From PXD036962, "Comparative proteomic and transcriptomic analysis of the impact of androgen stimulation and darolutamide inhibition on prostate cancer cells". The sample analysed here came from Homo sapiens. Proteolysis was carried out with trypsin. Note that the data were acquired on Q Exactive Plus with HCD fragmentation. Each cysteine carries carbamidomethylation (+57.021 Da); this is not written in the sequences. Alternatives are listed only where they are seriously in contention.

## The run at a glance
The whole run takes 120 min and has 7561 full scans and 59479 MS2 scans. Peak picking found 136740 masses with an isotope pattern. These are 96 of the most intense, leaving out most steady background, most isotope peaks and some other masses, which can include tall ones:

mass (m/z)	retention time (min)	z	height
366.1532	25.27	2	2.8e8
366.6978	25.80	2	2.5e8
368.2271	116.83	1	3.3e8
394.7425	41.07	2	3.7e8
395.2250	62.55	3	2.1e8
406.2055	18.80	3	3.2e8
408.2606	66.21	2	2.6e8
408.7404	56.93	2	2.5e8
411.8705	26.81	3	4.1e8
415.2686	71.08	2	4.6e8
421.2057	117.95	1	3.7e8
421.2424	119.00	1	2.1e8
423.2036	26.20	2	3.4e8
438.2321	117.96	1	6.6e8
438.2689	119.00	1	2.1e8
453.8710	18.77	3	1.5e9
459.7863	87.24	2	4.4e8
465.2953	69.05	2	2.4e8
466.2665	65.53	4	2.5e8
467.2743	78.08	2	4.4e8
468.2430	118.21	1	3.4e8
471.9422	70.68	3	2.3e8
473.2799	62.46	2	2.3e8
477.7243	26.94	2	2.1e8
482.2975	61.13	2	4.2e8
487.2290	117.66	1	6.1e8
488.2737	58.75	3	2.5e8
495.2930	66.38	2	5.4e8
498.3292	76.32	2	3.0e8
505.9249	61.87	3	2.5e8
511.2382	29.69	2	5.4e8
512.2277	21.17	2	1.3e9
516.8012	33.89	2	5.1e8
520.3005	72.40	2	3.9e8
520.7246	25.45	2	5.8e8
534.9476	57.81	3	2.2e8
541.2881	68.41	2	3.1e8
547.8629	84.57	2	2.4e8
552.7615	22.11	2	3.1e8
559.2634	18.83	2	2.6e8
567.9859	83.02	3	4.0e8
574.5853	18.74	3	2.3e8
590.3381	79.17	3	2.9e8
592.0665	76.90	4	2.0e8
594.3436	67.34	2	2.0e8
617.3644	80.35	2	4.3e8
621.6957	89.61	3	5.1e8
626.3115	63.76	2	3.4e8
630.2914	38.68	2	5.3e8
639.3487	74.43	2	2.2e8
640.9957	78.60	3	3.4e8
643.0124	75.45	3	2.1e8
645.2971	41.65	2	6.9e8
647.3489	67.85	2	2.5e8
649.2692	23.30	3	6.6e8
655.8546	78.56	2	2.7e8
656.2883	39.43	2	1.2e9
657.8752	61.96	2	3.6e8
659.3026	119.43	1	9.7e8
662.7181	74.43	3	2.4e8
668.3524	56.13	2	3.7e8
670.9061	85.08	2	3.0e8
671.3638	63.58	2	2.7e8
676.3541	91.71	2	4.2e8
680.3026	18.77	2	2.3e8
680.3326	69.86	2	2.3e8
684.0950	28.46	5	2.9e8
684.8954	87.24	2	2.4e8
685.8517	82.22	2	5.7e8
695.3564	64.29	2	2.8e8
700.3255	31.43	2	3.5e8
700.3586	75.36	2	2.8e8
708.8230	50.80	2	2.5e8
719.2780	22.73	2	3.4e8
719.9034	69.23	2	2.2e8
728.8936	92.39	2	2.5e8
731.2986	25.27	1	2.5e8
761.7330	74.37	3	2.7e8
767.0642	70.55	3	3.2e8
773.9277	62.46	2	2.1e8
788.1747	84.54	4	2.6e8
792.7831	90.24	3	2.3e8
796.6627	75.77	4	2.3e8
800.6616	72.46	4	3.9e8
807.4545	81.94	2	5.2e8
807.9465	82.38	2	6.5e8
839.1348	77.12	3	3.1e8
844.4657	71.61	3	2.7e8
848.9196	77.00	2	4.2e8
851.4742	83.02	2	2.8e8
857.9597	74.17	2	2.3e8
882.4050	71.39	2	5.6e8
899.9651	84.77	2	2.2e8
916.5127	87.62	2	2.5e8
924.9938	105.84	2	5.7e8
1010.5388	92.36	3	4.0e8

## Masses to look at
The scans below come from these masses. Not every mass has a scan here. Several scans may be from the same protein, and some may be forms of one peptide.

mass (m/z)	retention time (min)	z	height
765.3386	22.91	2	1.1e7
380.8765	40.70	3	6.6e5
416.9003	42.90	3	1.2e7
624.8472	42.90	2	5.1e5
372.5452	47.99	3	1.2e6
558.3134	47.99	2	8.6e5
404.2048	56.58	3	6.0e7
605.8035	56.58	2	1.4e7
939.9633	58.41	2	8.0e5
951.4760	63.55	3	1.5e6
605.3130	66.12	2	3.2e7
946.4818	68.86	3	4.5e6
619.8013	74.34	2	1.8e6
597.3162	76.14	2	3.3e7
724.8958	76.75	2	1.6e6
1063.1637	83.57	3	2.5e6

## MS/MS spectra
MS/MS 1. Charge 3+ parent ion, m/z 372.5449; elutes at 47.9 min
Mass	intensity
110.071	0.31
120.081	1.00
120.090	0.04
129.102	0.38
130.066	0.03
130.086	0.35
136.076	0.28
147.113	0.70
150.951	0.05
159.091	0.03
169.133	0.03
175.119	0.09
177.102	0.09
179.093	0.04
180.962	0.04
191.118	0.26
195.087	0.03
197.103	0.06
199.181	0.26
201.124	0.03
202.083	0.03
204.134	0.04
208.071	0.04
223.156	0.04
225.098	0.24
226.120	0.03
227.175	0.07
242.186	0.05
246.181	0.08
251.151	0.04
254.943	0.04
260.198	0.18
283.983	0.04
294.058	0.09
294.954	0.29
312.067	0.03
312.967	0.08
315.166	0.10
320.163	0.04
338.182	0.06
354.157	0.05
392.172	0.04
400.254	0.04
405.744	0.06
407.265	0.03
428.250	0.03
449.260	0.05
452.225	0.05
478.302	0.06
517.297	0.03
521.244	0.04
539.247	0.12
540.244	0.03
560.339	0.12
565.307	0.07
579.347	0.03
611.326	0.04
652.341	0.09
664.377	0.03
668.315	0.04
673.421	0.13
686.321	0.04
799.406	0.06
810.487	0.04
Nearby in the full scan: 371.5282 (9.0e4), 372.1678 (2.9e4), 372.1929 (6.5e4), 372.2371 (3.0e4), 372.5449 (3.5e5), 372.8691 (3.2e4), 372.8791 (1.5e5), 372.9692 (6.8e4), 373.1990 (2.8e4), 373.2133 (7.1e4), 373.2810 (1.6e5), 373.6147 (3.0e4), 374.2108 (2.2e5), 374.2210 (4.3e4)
Explained peaks:
147.11,y1+
246.18,y2+
560.34,y5+
673.42,y6+
810.49,y7+
405.74,y7++
449.26,y8++
129.10,y1-H2O+
130.09,y1-NH3+
191.12,a2+
197.10,int SH-CO
201.12,int LS
202.08,int SN
223.16,int HL-CO
225.10,int SH
251.15,int HL
315.17,int LSN
338.18,int SHL
428.25,int LSNL
452.23,int HLSN
110.07,Imm-H
120.08,Imm-F
Peptide candidates:
1) AFSHLSNLVK (firm)
Protein: Zinc finger protein 614 (ZNF614, Q8N883)

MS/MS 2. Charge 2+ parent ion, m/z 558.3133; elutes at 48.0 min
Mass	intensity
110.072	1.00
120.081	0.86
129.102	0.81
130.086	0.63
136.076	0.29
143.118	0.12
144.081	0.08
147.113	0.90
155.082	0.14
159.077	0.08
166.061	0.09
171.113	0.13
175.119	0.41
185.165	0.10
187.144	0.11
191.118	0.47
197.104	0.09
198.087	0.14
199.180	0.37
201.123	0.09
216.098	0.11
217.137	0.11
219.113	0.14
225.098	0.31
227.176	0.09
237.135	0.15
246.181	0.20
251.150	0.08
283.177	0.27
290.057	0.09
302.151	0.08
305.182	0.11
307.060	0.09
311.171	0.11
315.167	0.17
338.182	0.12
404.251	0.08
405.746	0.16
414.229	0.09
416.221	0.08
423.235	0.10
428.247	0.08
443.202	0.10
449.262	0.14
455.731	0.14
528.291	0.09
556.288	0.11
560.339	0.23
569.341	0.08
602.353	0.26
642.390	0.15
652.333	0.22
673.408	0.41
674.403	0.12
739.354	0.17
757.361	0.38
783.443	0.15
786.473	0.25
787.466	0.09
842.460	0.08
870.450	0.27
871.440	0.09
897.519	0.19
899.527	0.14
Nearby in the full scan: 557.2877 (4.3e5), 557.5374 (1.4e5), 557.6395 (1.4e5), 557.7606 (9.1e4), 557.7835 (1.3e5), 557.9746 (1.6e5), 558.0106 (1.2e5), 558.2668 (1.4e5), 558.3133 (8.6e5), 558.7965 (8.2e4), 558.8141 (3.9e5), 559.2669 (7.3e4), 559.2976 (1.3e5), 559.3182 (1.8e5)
The same neutral mass as scan 1, at another charge and at about the same time. The peaks in common include scan 1's y1+, y2+, y5+, y7++ and y8++.
Explained peaks:
147.11,y1+
246.18,y2+
560.34,y5+
405.75,y7++
897.52,y8+
449.26,y8++
219.11,b2+
443.20,b4+
556.29,b5+
757.36,b7+
870.45,b8+
129.10,y1-H2O+
130.09,y1-NH3+
739.35,b7-H2O+
191.12,a2+
528.29,a5+
197.10,int SH-CO
201.12,int LS
225.10,int SH
251.15,int HL
315.17,int LSN
338.18,int SHL
428.25,int LSNL
110.07,Imm-H
120.08,Imm-F
Peptide candidates:
1) AFSHLSNLVK (firm)
Protein: Zinc finger protein 614 (ZNF614, Q8N883)
Probable co-eluting peptide: GGTILAPTVSAK, charge 2, m/z 557.83; its peaks: b3+ 216.10, y3+ 305.18, y4+ 404.25, y6+ 602.35, y8+ 786.47

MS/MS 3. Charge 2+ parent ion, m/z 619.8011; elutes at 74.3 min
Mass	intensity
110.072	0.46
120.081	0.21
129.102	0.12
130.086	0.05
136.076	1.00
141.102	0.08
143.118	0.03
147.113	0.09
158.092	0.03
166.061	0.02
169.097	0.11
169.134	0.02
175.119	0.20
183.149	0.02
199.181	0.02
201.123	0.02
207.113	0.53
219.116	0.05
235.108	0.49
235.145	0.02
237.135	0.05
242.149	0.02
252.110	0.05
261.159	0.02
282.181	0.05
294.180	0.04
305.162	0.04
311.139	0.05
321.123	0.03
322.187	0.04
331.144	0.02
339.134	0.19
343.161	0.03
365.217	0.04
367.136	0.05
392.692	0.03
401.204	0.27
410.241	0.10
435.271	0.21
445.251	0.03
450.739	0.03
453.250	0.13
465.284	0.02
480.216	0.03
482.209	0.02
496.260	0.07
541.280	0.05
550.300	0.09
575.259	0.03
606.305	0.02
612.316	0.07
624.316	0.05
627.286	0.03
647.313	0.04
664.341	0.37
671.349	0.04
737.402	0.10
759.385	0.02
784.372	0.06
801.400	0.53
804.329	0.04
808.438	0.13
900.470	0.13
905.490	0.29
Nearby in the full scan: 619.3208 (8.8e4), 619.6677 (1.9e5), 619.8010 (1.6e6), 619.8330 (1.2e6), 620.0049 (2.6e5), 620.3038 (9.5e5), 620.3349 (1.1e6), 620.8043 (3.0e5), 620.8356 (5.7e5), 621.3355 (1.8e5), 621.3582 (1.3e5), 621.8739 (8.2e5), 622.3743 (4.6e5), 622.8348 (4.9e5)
Explained peaks:
175.12,y1+
322.19,y2+
435.27,y3+
550.30,y4+
664.34,y5+
801.40,y6+
401.20,y6++
900.47,y7+
450.74,y7++
339.13,b2+
575.26,b4+
804.33,b6+
158.09,y1-NH3+
305.16,y2-NH3+
647.31,y5-NH3+
784.37,y6-NH3+
392.69,y6-NH3++
321.12,b2-H2O+
311.14,a2+
237.14,int VH
252.11,int HN
261.16,int IF
343.16,int NDI
367.14,int HND
110.07,Imm-H
120.08,Imm-F
136.08,Imm-Y
Peptide candidates:
1) [+27.9949]-FYVHNDIFR (fair)
Protein: Ras GTPase-activating protein-binding protein 1 (G3BP1, Q13283), if the peptide is right

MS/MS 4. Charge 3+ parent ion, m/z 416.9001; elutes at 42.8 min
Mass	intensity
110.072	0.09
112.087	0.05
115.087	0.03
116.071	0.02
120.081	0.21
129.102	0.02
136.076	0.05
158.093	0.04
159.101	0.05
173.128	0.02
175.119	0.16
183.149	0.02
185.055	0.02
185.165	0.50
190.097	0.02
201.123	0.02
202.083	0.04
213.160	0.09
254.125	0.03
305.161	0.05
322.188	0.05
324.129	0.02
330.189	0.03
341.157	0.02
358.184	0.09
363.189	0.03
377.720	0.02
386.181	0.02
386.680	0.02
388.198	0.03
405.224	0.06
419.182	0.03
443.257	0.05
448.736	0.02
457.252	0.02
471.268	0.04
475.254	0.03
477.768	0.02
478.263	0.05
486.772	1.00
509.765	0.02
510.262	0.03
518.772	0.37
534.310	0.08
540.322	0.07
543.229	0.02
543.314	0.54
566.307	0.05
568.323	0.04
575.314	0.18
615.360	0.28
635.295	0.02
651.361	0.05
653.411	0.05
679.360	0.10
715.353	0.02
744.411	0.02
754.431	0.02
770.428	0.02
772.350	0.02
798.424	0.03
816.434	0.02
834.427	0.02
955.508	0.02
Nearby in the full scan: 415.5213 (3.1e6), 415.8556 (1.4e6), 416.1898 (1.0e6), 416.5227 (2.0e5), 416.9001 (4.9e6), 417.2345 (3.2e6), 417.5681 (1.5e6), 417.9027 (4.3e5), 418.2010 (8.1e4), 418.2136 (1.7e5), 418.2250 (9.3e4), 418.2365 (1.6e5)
Explained peaks:
175.12,y1+
322.19,y2+
679.36,y5+
475.25,y7++
518.77,y8++
575.31,y9++
213.16,b2+
158.09,y1-NH3+
305.16,y2-NH3+
405.22,y3-CH4SO+
615.36,y5-CH4SO+
443.26,y7-CH4SO++
486.77,y8-CH4SO++
509.77,y8-H2O++
510.26,y8-NH3++
543.31,y9-CH4SO++
566.31,y9-H2O++
185.17,a2+
358.18,int SNR
471.27,int LSNR
112.09,Imm-R-NH3
120.08,Imm-F
Peptide candidates:
1) VLSNRPIM[+15.9949]FR (firm)
Protein: Ras GTPase-activating protein-binding protein 1 (G3BP1, Q13283)

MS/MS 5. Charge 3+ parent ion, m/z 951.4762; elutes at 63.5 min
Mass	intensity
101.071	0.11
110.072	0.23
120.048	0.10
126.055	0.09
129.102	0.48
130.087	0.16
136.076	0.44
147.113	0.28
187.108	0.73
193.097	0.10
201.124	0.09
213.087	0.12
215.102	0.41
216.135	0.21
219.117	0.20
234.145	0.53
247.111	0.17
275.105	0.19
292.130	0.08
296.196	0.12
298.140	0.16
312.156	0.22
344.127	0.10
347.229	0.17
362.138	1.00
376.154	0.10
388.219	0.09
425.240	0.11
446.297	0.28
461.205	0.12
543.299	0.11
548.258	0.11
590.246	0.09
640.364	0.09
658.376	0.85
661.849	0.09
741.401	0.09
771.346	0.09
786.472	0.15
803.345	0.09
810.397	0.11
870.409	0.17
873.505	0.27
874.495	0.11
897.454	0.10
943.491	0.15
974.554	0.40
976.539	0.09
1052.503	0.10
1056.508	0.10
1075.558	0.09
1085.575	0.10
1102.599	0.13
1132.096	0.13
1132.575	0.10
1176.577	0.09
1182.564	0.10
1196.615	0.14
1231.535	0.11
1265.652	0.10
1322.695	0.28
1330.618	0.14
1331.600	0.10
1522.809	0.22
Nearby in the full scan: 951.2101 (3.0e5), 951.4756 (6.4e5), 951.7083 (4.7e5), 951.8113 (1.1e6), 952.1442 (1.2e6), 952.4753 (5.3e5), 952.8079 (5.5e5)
Explained peaks:
147.11,y1+
234.15,y2+
347.23,y3+
446.30,y4+
658.38,y6+
786.47,y7+
873.51,y8+
974.55,y9+
1102.60,y10+
1322.70,y12+
661.85,y12++
1522.81,y14+
1132.10,y20++
1196.62,y21++
215.10,b2+
362.14,b3+
461.21,b4+
590.25,b5+
1231.54,b10+
1330.62,b11+
129.10,y1-H2O+
130.09,y1-NH3+
216.14,y2-H2O+
640.36,y6-H2O+
1085.58,y10-NH3+
543.30,y10-NH3++
298.14,b3-CH4SO+
344.13,b3-H2O+
187.11,a2+
201.12,int SL
213.09,int PD
219.12,int VM[+15.9949]-CO
247.11,int VM[+15.9949]
292.13,int YQ
312.16,int PDV
376.15,int M[+15.9949]VE
425.24,int PDVL
101.07,Imm-Q
110.07,Imm-H
136.08,Imm-Y
Peptide candidates:
1) DVM[+15.9949]VENYNHLVSLGYQTSKPDVLSK (firm)
Protein: Zinc finger protein 614 (ZNF614, Q8N883)

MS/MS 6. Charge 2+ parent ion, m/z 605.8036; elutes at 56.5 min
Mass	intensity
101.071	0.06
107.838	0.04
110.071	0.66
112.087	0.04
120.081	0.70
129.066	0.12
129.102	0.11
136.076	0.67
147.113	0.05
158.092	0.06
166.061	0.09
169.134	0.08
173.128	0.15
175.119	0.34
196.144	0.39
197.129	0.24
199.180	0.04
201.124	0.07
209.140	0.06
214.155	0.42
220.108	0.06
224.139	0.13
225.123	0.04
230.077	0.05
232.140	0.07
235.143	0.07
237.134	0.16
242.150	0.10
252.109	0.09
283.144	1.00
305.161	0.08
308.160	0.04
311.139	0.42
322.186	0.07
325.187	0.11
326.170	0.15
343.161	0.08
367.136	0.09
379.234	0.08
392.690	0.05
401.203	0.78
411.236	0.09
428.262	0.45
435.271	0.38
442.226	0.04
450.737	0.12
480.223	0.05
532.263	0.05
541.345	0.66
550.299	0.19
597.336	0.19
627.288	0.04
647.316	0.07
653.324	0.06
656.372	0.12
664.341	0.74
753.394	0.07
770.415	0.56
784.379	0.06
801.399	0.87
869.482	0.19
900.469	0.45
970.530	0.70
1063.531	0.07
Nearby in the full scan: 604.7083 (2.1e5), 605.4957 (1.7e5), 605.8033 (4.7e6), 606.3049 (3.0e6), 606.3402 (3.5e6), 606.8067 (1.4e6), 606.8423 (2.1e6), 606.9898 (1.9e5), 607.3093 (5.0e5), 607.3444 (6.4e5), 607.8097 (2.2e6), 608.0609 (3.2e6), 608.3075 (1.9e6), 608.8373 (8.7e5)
Explained peaks:
175.12,y1+
322.19,y2+
435.27,y3+
550.30,y4+
664.34,y5+
801.40,y6+
401.20,y6++
900.47,y7+
450.74,y7++
1063.53,y8+
311.14,b2+
158.09,y1-NH3+
305.16,y2-NH3+
647.32,y5-NH3+
784.38,y6-NH3+
392.69,y6-NH3++
442.23,y7-NH3++
283.14,a2+
209.14,int VH-CO
230.08,int ND
237.13,int VH
252.11,int HN
343.16,int NDI
367.14,int HND
480.22,int HNDI
110.07,Imm-H
112.09,Imm-R-NH3
120.08,Imm-F
136.08,Imm-Y
Peptide candidates:
1) FYVHNDIFR (firm)
Protein: Ras GTPase-activating protein-binding protein 1 (G3BP1, Q13283)

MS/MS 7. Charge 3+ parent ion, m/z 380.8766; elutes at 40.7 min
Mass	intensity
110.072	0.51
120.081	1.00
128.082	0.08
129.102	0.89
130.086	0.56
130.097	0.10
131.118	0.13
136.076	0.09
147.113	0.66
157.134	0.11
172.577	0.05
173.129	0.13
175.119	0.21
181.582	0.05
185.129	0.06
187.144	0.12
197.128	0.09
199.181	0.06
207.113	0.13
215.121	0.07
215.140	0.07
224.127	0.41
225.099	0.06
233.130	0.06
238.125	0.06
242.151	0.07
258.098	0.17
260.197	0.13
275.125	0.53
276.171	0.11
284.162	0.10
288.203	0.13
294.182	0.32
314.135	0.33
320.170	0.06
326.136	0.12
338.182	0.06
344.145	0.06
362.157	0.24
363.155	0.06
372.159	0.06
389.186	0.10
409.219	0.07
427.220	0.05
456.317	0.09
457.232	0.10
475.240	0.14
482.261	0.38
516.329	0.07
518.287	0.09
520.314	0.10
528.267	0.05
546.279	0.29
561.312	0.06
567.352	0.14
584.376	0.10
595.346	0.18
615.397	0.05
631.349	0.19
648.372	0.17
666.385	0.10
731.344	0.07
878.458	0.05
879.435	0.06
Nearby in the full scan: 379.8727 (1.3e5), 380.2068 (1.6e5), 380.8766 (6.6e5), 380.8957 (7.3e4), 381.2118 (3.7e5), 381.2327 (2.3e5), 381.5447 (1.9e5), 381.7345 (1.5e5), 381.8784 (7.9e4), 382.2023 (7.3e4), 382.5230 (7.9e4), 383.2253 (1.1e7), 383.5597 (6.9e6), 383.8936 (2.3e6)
Explained peaks:
147.11,y1+
294.18,y2+
482.26,y4+
595.35,y5+
666.39,y6+
275.13,b2+
362.16,b3+
181.58,b3++
475.24,b4+
238.13,b4++
546.28,b5+
129.10,y1-H2O+
130.09,y1-NH3+
276.17,y2-H2O+
648.37,y6-H2O+
344.15,b3-H2O+
172.58,b3-H2O++
457.23,b4-H2O+
528.27,b5-H2O+
518.29,a5+
157.13,int LA-CO
185.13,int LA
187.14,int LT-CO
197.13,int LT-H2O
215.14,int LT
225.10,int HS
320.17,int HSL-H2O
338.18,int HSL
409.22,int HSLA
110.07,Imm-H
120.08,Imm-F
Peptide candidates:
1) HHSLALTSFK (firm)
Protein: tRNA-splicing endonuclease subunit Sen34 (TSEN34, Q9BSV6)

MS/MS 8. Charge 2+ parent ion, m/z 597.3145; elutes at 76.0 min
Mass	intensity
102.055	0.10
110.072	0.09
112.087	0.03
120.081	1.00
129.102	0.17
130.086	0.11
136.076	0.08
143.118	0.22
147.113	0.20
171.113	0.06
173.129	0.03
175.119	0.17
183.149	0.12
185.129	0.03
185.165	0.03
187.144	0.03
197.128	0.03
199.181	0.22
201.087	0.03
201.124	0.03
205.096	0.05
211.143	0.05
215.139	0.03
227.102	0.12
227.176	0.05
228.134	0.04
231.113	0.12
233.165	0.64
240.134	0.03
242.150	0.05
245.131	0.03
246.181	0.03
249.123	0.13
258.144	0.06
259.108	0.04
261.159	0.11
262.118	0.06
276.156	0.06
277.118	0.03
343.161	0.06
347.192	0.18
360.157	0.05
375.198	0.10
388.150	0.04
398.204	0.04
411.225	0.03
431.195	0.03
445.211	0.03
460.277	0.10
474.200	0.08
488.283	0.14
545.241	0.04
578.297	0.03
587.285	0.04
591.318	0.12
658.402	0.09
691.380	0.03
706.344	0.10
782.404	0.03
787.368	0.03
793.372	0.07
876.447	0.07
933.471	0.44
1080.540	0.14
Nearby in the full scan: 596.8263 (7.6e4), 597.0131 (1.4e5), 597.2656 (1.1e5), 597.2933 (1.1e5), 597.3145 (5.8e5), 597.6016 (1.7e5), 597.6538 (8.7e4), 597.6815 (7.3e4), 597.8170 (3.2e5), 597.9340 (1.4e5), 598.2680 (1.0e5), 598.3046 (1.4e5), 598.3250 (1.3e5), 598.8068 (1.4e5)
Explained peaks:
147.11,y1+
276.16,y2+
347.19,y3+
460.28,y4+
591.32,y5+
706.34,y6+
876.45,y8+
933.47,y9+
1080.54,y10+
261.16,b2+
375.20,b4+
488.28,b5+
129.10,y1-H2O+
130.09,y1-NH3+
258.14,y2-H2O+
233.17,a2+
143.12,int GL-CO
171.11,int GL
185.13,int LA
201.09,int AE
205.10,int FG
228.13,int GGL
245.13,int ML
262.12,int FGG
343.16,int GGLD
360.16,int LDM
431.20,int DMLA
445.21,int MLAE
102.06,Imm-E
120.08,Imm-F
Peptide candidates:
1) IFGGLDMLAEK (firm)
Protein: Acidic leucine-rich nuclear phosphoprotein 32 family member B (ANP32B, Q92688)

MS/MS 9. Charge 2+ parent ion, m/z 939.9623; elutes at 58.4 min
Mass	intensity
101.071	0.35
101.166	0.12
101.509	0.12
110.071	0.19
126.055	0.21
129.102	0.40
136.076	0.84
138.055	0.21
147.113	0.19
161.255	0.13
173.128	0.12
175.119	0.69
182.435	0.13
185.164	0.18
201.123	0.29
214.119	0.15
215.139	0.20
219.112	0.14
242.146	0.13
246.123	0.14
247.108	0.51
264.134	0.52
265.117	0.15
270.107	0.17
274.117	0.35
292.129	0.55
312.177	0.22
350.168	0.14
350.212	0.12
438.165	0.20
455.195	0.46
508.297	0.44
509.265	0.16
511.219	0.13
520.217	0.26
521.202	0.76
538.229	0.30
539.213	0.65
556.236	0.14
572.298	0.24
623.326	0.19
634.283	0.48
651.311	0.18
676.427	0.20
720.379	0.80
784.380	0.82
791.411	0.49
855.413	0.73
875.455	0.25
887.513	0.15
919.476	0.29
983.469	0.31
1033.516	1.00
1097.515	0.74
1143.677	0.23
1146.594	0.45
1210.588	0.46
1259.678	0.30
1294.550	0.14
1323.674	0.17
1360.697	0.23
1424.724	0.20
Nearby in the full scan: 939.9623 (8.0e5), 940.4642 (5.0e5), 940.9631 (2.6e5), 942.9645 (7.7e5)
Explained peaks:
175.12,y1+
312.18,y2+
572.30,y4+
784.38,y6+
855.41,y7+
983.47,y8+
1097.52,y9+
1210.59,y10+
1323.67,y11+
1424.72,y12+
292.13,b2+
455.20,b3+
556.24,b4+
508.30,y4-CH4SO+
623.33,y5-CH4SO+
720.38,y6-CH4SO+
791.41,y7-CH4SO+
919.48,y8-CH4SO+
1033.52,y9-CH4SO+
1146.59,y10-CH4SO+
1259.68,y11-CH4SO+
274.12,b2-H2O+
438.17,b3-NH3+
538.23,b4-H2O+
539.21,b4-NH3+
651.31,b5-H2O+
101.07,a1+
264.13,a2+
215.14,int TL
247.11,int YT-H2O
265.12,int YT
110.07,Imm-H
136.08,Imm-Y
Peptide candidates:
1) QYYTLLNQAPDM[+15.9949]LHR (firm)
Protein: Ras GTPase-activating protein-binding protein 1 (G3BP1, Q13283)

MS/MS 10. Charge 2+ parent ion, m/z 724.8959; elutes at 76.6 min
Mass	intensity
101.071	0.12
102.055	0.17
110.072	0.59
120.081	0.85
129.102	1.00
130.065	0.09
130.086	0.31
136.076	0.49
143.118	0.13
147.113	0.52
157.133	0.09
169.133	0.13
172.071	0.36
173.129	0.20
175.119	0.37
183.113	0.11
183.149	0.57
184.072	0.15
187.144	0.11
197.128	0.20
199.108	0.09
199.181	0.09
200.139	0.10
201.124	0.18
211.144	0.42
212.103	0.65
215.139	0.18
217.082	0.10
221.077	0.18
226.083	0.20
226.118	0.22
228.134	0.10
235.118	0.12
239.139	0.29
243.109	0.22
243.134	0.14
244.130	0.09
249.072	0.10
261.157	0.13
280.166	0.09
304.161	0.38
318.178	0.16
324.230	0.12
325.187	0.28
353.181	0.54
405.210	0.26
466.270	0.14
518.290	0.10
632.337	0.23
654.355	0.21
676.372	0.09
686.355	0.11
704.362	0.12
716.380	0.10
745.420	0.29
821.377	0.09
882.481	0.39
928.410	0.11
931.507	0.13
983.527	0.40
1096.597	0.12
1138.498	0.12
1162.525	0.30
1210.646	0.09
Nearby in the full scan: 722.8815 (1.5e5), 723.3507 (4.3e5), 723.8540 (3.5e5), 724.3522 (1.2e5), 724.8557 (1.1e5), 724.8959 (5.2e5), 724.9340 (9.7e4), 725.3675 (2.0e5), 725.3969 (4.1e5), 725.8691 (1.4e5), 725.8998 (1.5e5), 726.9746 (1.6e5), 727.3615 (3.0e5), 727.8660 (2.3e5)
Explained peaks:
147.11,y1+
261.16,y2+
318.18,y3+
405.21,y4+
518.29,y5+
632.34,y6+
745.42,y7+
882.48,y8+
983.53,y9+
1096.60,y10+
1210.65,y11+
654.36,y12++
239.14,b2+
353.18,b3+
466.27,b4+
704.36,b6+
931.51,b8+
129.10,y1-H2O+
130.09,y1-NH3+
244.13,y2-NH3+
686.36,b6-H2O+
211.14,a2+
325.19,a3+
716.38,p-NH3++
110.07,Imm-H
Peptide candidates:
1) [+27.9949]-LPNLTHLNLSGNK (good)
Protein: Acidic leucine-rich nuclear phosphoprotein 32 family member B (ANP32B, Q92688)

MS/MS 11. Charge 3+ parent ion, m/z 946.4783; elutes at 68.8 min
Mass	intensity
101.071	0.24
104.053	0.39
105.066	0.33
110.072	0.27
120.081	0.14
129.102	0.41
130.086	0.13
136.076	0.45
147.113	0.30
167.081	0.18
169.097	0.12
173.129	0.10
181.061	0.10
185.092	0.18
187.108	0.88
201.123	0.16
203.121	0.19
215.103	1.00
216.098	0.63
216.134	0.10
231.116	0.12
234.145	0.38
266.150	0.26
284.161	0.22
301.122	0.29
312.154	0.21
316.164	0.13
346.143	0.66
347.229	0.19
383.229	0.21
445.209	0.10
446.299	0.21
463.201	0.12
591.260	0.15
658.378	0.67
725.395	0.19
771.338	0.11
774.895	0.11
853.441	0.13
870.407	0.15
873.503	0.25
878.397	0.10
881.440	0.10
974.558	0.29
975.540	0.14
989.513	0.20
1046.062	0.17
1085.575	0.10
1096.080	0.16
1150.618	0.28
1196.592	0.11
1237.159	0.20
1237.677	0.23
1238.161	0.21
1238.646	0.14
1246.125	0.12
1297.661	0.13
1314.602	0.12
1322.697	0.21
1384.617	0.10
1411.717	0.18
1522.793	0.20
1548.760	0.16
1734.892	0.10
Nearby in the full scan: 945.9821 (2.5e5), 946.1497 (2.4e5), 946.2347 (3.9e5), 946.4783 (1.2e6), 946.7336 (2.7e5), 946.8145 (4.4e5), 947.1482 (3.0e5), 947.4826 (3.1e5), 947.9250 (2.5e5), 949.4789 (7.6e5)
Explained peaks:
147.11,y1+
234.15,y2+
347.23,y3+
446.30,y4+
658.38,y6+
873.50,y8+
974.56,y9+
1322.70,y12+
1522.79,y14+
215.10,b2+
346.14,b3+
445.21,b4+
1314.60,b11+
129.10,y1-H2O+
130.09,y1-NH3+
216.13,y2-H2O+
1085.58,y10-NH3+
1384.62,b12-NH3+
187.11,a2+
173.13,int SL-CO
201.12,int SL
203.12,int VM-CO
231.12,int VM
312.15,int PDV
101.07,Imm-Q
104.05,Imm-M
110.07,Imm-H
136.08,Imm-Y
Peptide candidates:
1) DVMVENYNHLVSLGYQTSKPDVLSK with an M+1 precursor (firm)
Protein: Zinc finger protein 614 (ZNF614, Q8N883)

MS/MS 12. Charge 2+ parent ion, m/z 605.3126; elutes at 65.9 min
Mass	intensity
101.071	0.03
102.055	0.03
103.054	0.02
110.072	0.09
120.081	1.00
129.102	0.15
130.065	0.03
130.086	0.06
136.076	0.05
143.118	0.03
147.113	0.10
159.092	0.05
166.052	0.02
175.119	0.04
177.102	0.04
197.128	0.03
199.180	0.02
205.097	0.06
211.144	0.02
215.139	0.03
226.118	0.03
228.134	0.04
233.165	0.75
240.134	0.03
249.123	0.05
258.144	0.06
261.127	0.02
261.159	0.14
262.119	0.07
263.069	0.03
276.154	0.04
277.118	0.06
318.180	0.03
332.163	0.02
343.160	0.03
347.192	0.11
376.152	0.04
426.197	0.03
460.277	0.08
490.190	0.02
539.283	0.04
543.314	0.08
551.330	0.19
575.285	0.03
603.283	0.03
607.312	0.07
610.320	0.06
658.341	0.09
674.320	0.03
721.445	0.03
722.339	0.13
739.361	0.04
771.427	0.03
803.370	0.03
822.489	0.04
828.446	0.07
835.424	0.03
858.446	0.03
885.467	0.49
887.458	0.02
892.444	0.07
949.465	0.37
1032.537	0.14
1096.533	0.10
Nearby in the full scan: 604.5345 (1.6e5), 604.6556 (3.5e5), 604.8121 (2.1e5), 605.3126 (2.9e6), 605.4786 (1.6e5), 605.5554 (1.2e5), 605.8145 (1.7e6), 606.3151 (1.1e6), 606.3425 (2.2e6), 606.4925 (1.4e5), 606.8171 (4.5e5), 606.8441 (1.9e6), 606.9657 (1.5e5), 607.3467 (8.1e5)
Relative to scan 8, this peptide measures about 16.00 Da heavier. Shared peaks include scan 8's b2+, y1+, y2+, y3+ and y4+. Moved by the same mass: that scan's y5+ to 607.31, y6+ to 722.34, y8+ to 892.44, y9+ to 949.47, y10+ to 1096.53.
Explained peaks:
147.11,y1+
276.15,y2+
347.19,y3+
460.28,y4+
607.31,y5+
722.34,y6+
835.42,y7+
892.44,y8+
949.47,y9+
1096.53,y10+
261.16,b2+
318.18,b3+
129.10,y1-H2O+
130.09,y1-NH3+
258.14,y2-H2O+
543.31,y5-CH4SO+
658.34,y6-CH4SO+
771.43,y7-CH4SO+
828.45,y8-CH4SO+
885.47,y9-CH4SO+
1032.54,y10-CH4SO+
233.17,a2+
177.10,int FG-CO
205.10,int FG
228.13,int GGL
261.13,int M[+15.9949]L
262.12,int FGG
263.07,int DM[+15.9949]
332.16,int M[+15.9949]LA
343.16,int GGLD
376.15,int LDM[+15.9949]
102.06,Imm-E
120.08,Imm-F
Peptide candidates:
1) IFGGLDM[+15.9949]LAEK (firm)
Protein: Acidic leucine-rich nuclear phosphoprotein 32 family member B (ANP32B, Q92688)

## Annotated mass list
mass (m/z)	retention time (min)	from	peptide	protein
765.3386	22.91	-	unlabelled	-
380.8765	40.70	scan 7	HHSLALTSFK	TSEN34
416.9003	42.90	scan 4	VLSNRPIM[+15.9949]FR	G3BP1
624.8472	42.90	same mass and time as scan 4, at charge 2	VLSNRPIM[+15.9949]FR	G3BP1
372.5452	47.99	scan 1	AFSHLSNLVK	ZNF614
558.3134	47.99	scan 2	AFSHLSNLVK	ZNF614
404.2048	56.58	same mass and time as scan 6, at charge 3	FYVHNDIFR	G3BP1
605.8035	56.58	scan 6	FYVHNDIFR	G3BP1
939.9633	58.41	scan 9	QYYTLLNQAPDM[+15.9949]LHR	G3BP1
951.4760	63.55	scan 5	DVM[+15.9949]VENYNHLVSLGYQTSKPDVLSK	ZNF614
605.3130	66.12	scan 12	IFGGLDM[+15.9949]LAEK	ANP32B
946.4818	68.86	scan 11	DVMVENYNHLVSLGYQTSKPDVLSK with an M+1 precursor	ZNF614
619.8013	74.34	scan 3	[+27.9949]-FYVHNDIFR (uncertain)	G3BP1, if the peptide is right
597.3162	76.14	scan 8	IFGGLDMLAEK	ANP32B
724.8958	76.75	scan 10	[+27.9949]-LPNLTHLNLSGNK	ANP32B
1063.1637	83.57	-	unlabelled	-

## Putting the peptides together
- Scans 1, 2, 5 and 11: 2 peptides of Zinc finger protein 614 (ZNF614, Q8N883). These scans cover residues 35-59 and 547-556 of its 585 residues.
- Scans 4, 6 and 9: 3 peptides of Ras GTPase-activating protein-binding protein 1 (G3BP1, Q13283). These scans cover residues 18-32, 124-132 and 394-403 of its 466 residues. Scan 3 may belong here too.
- Scans 8, 10 and 12: 2 peptides of Acidic leucine-rich nuclear phosphoprotein 32 family member B (ANP32B, Q92688). These scans cover residues 76-99 of its 251 residues.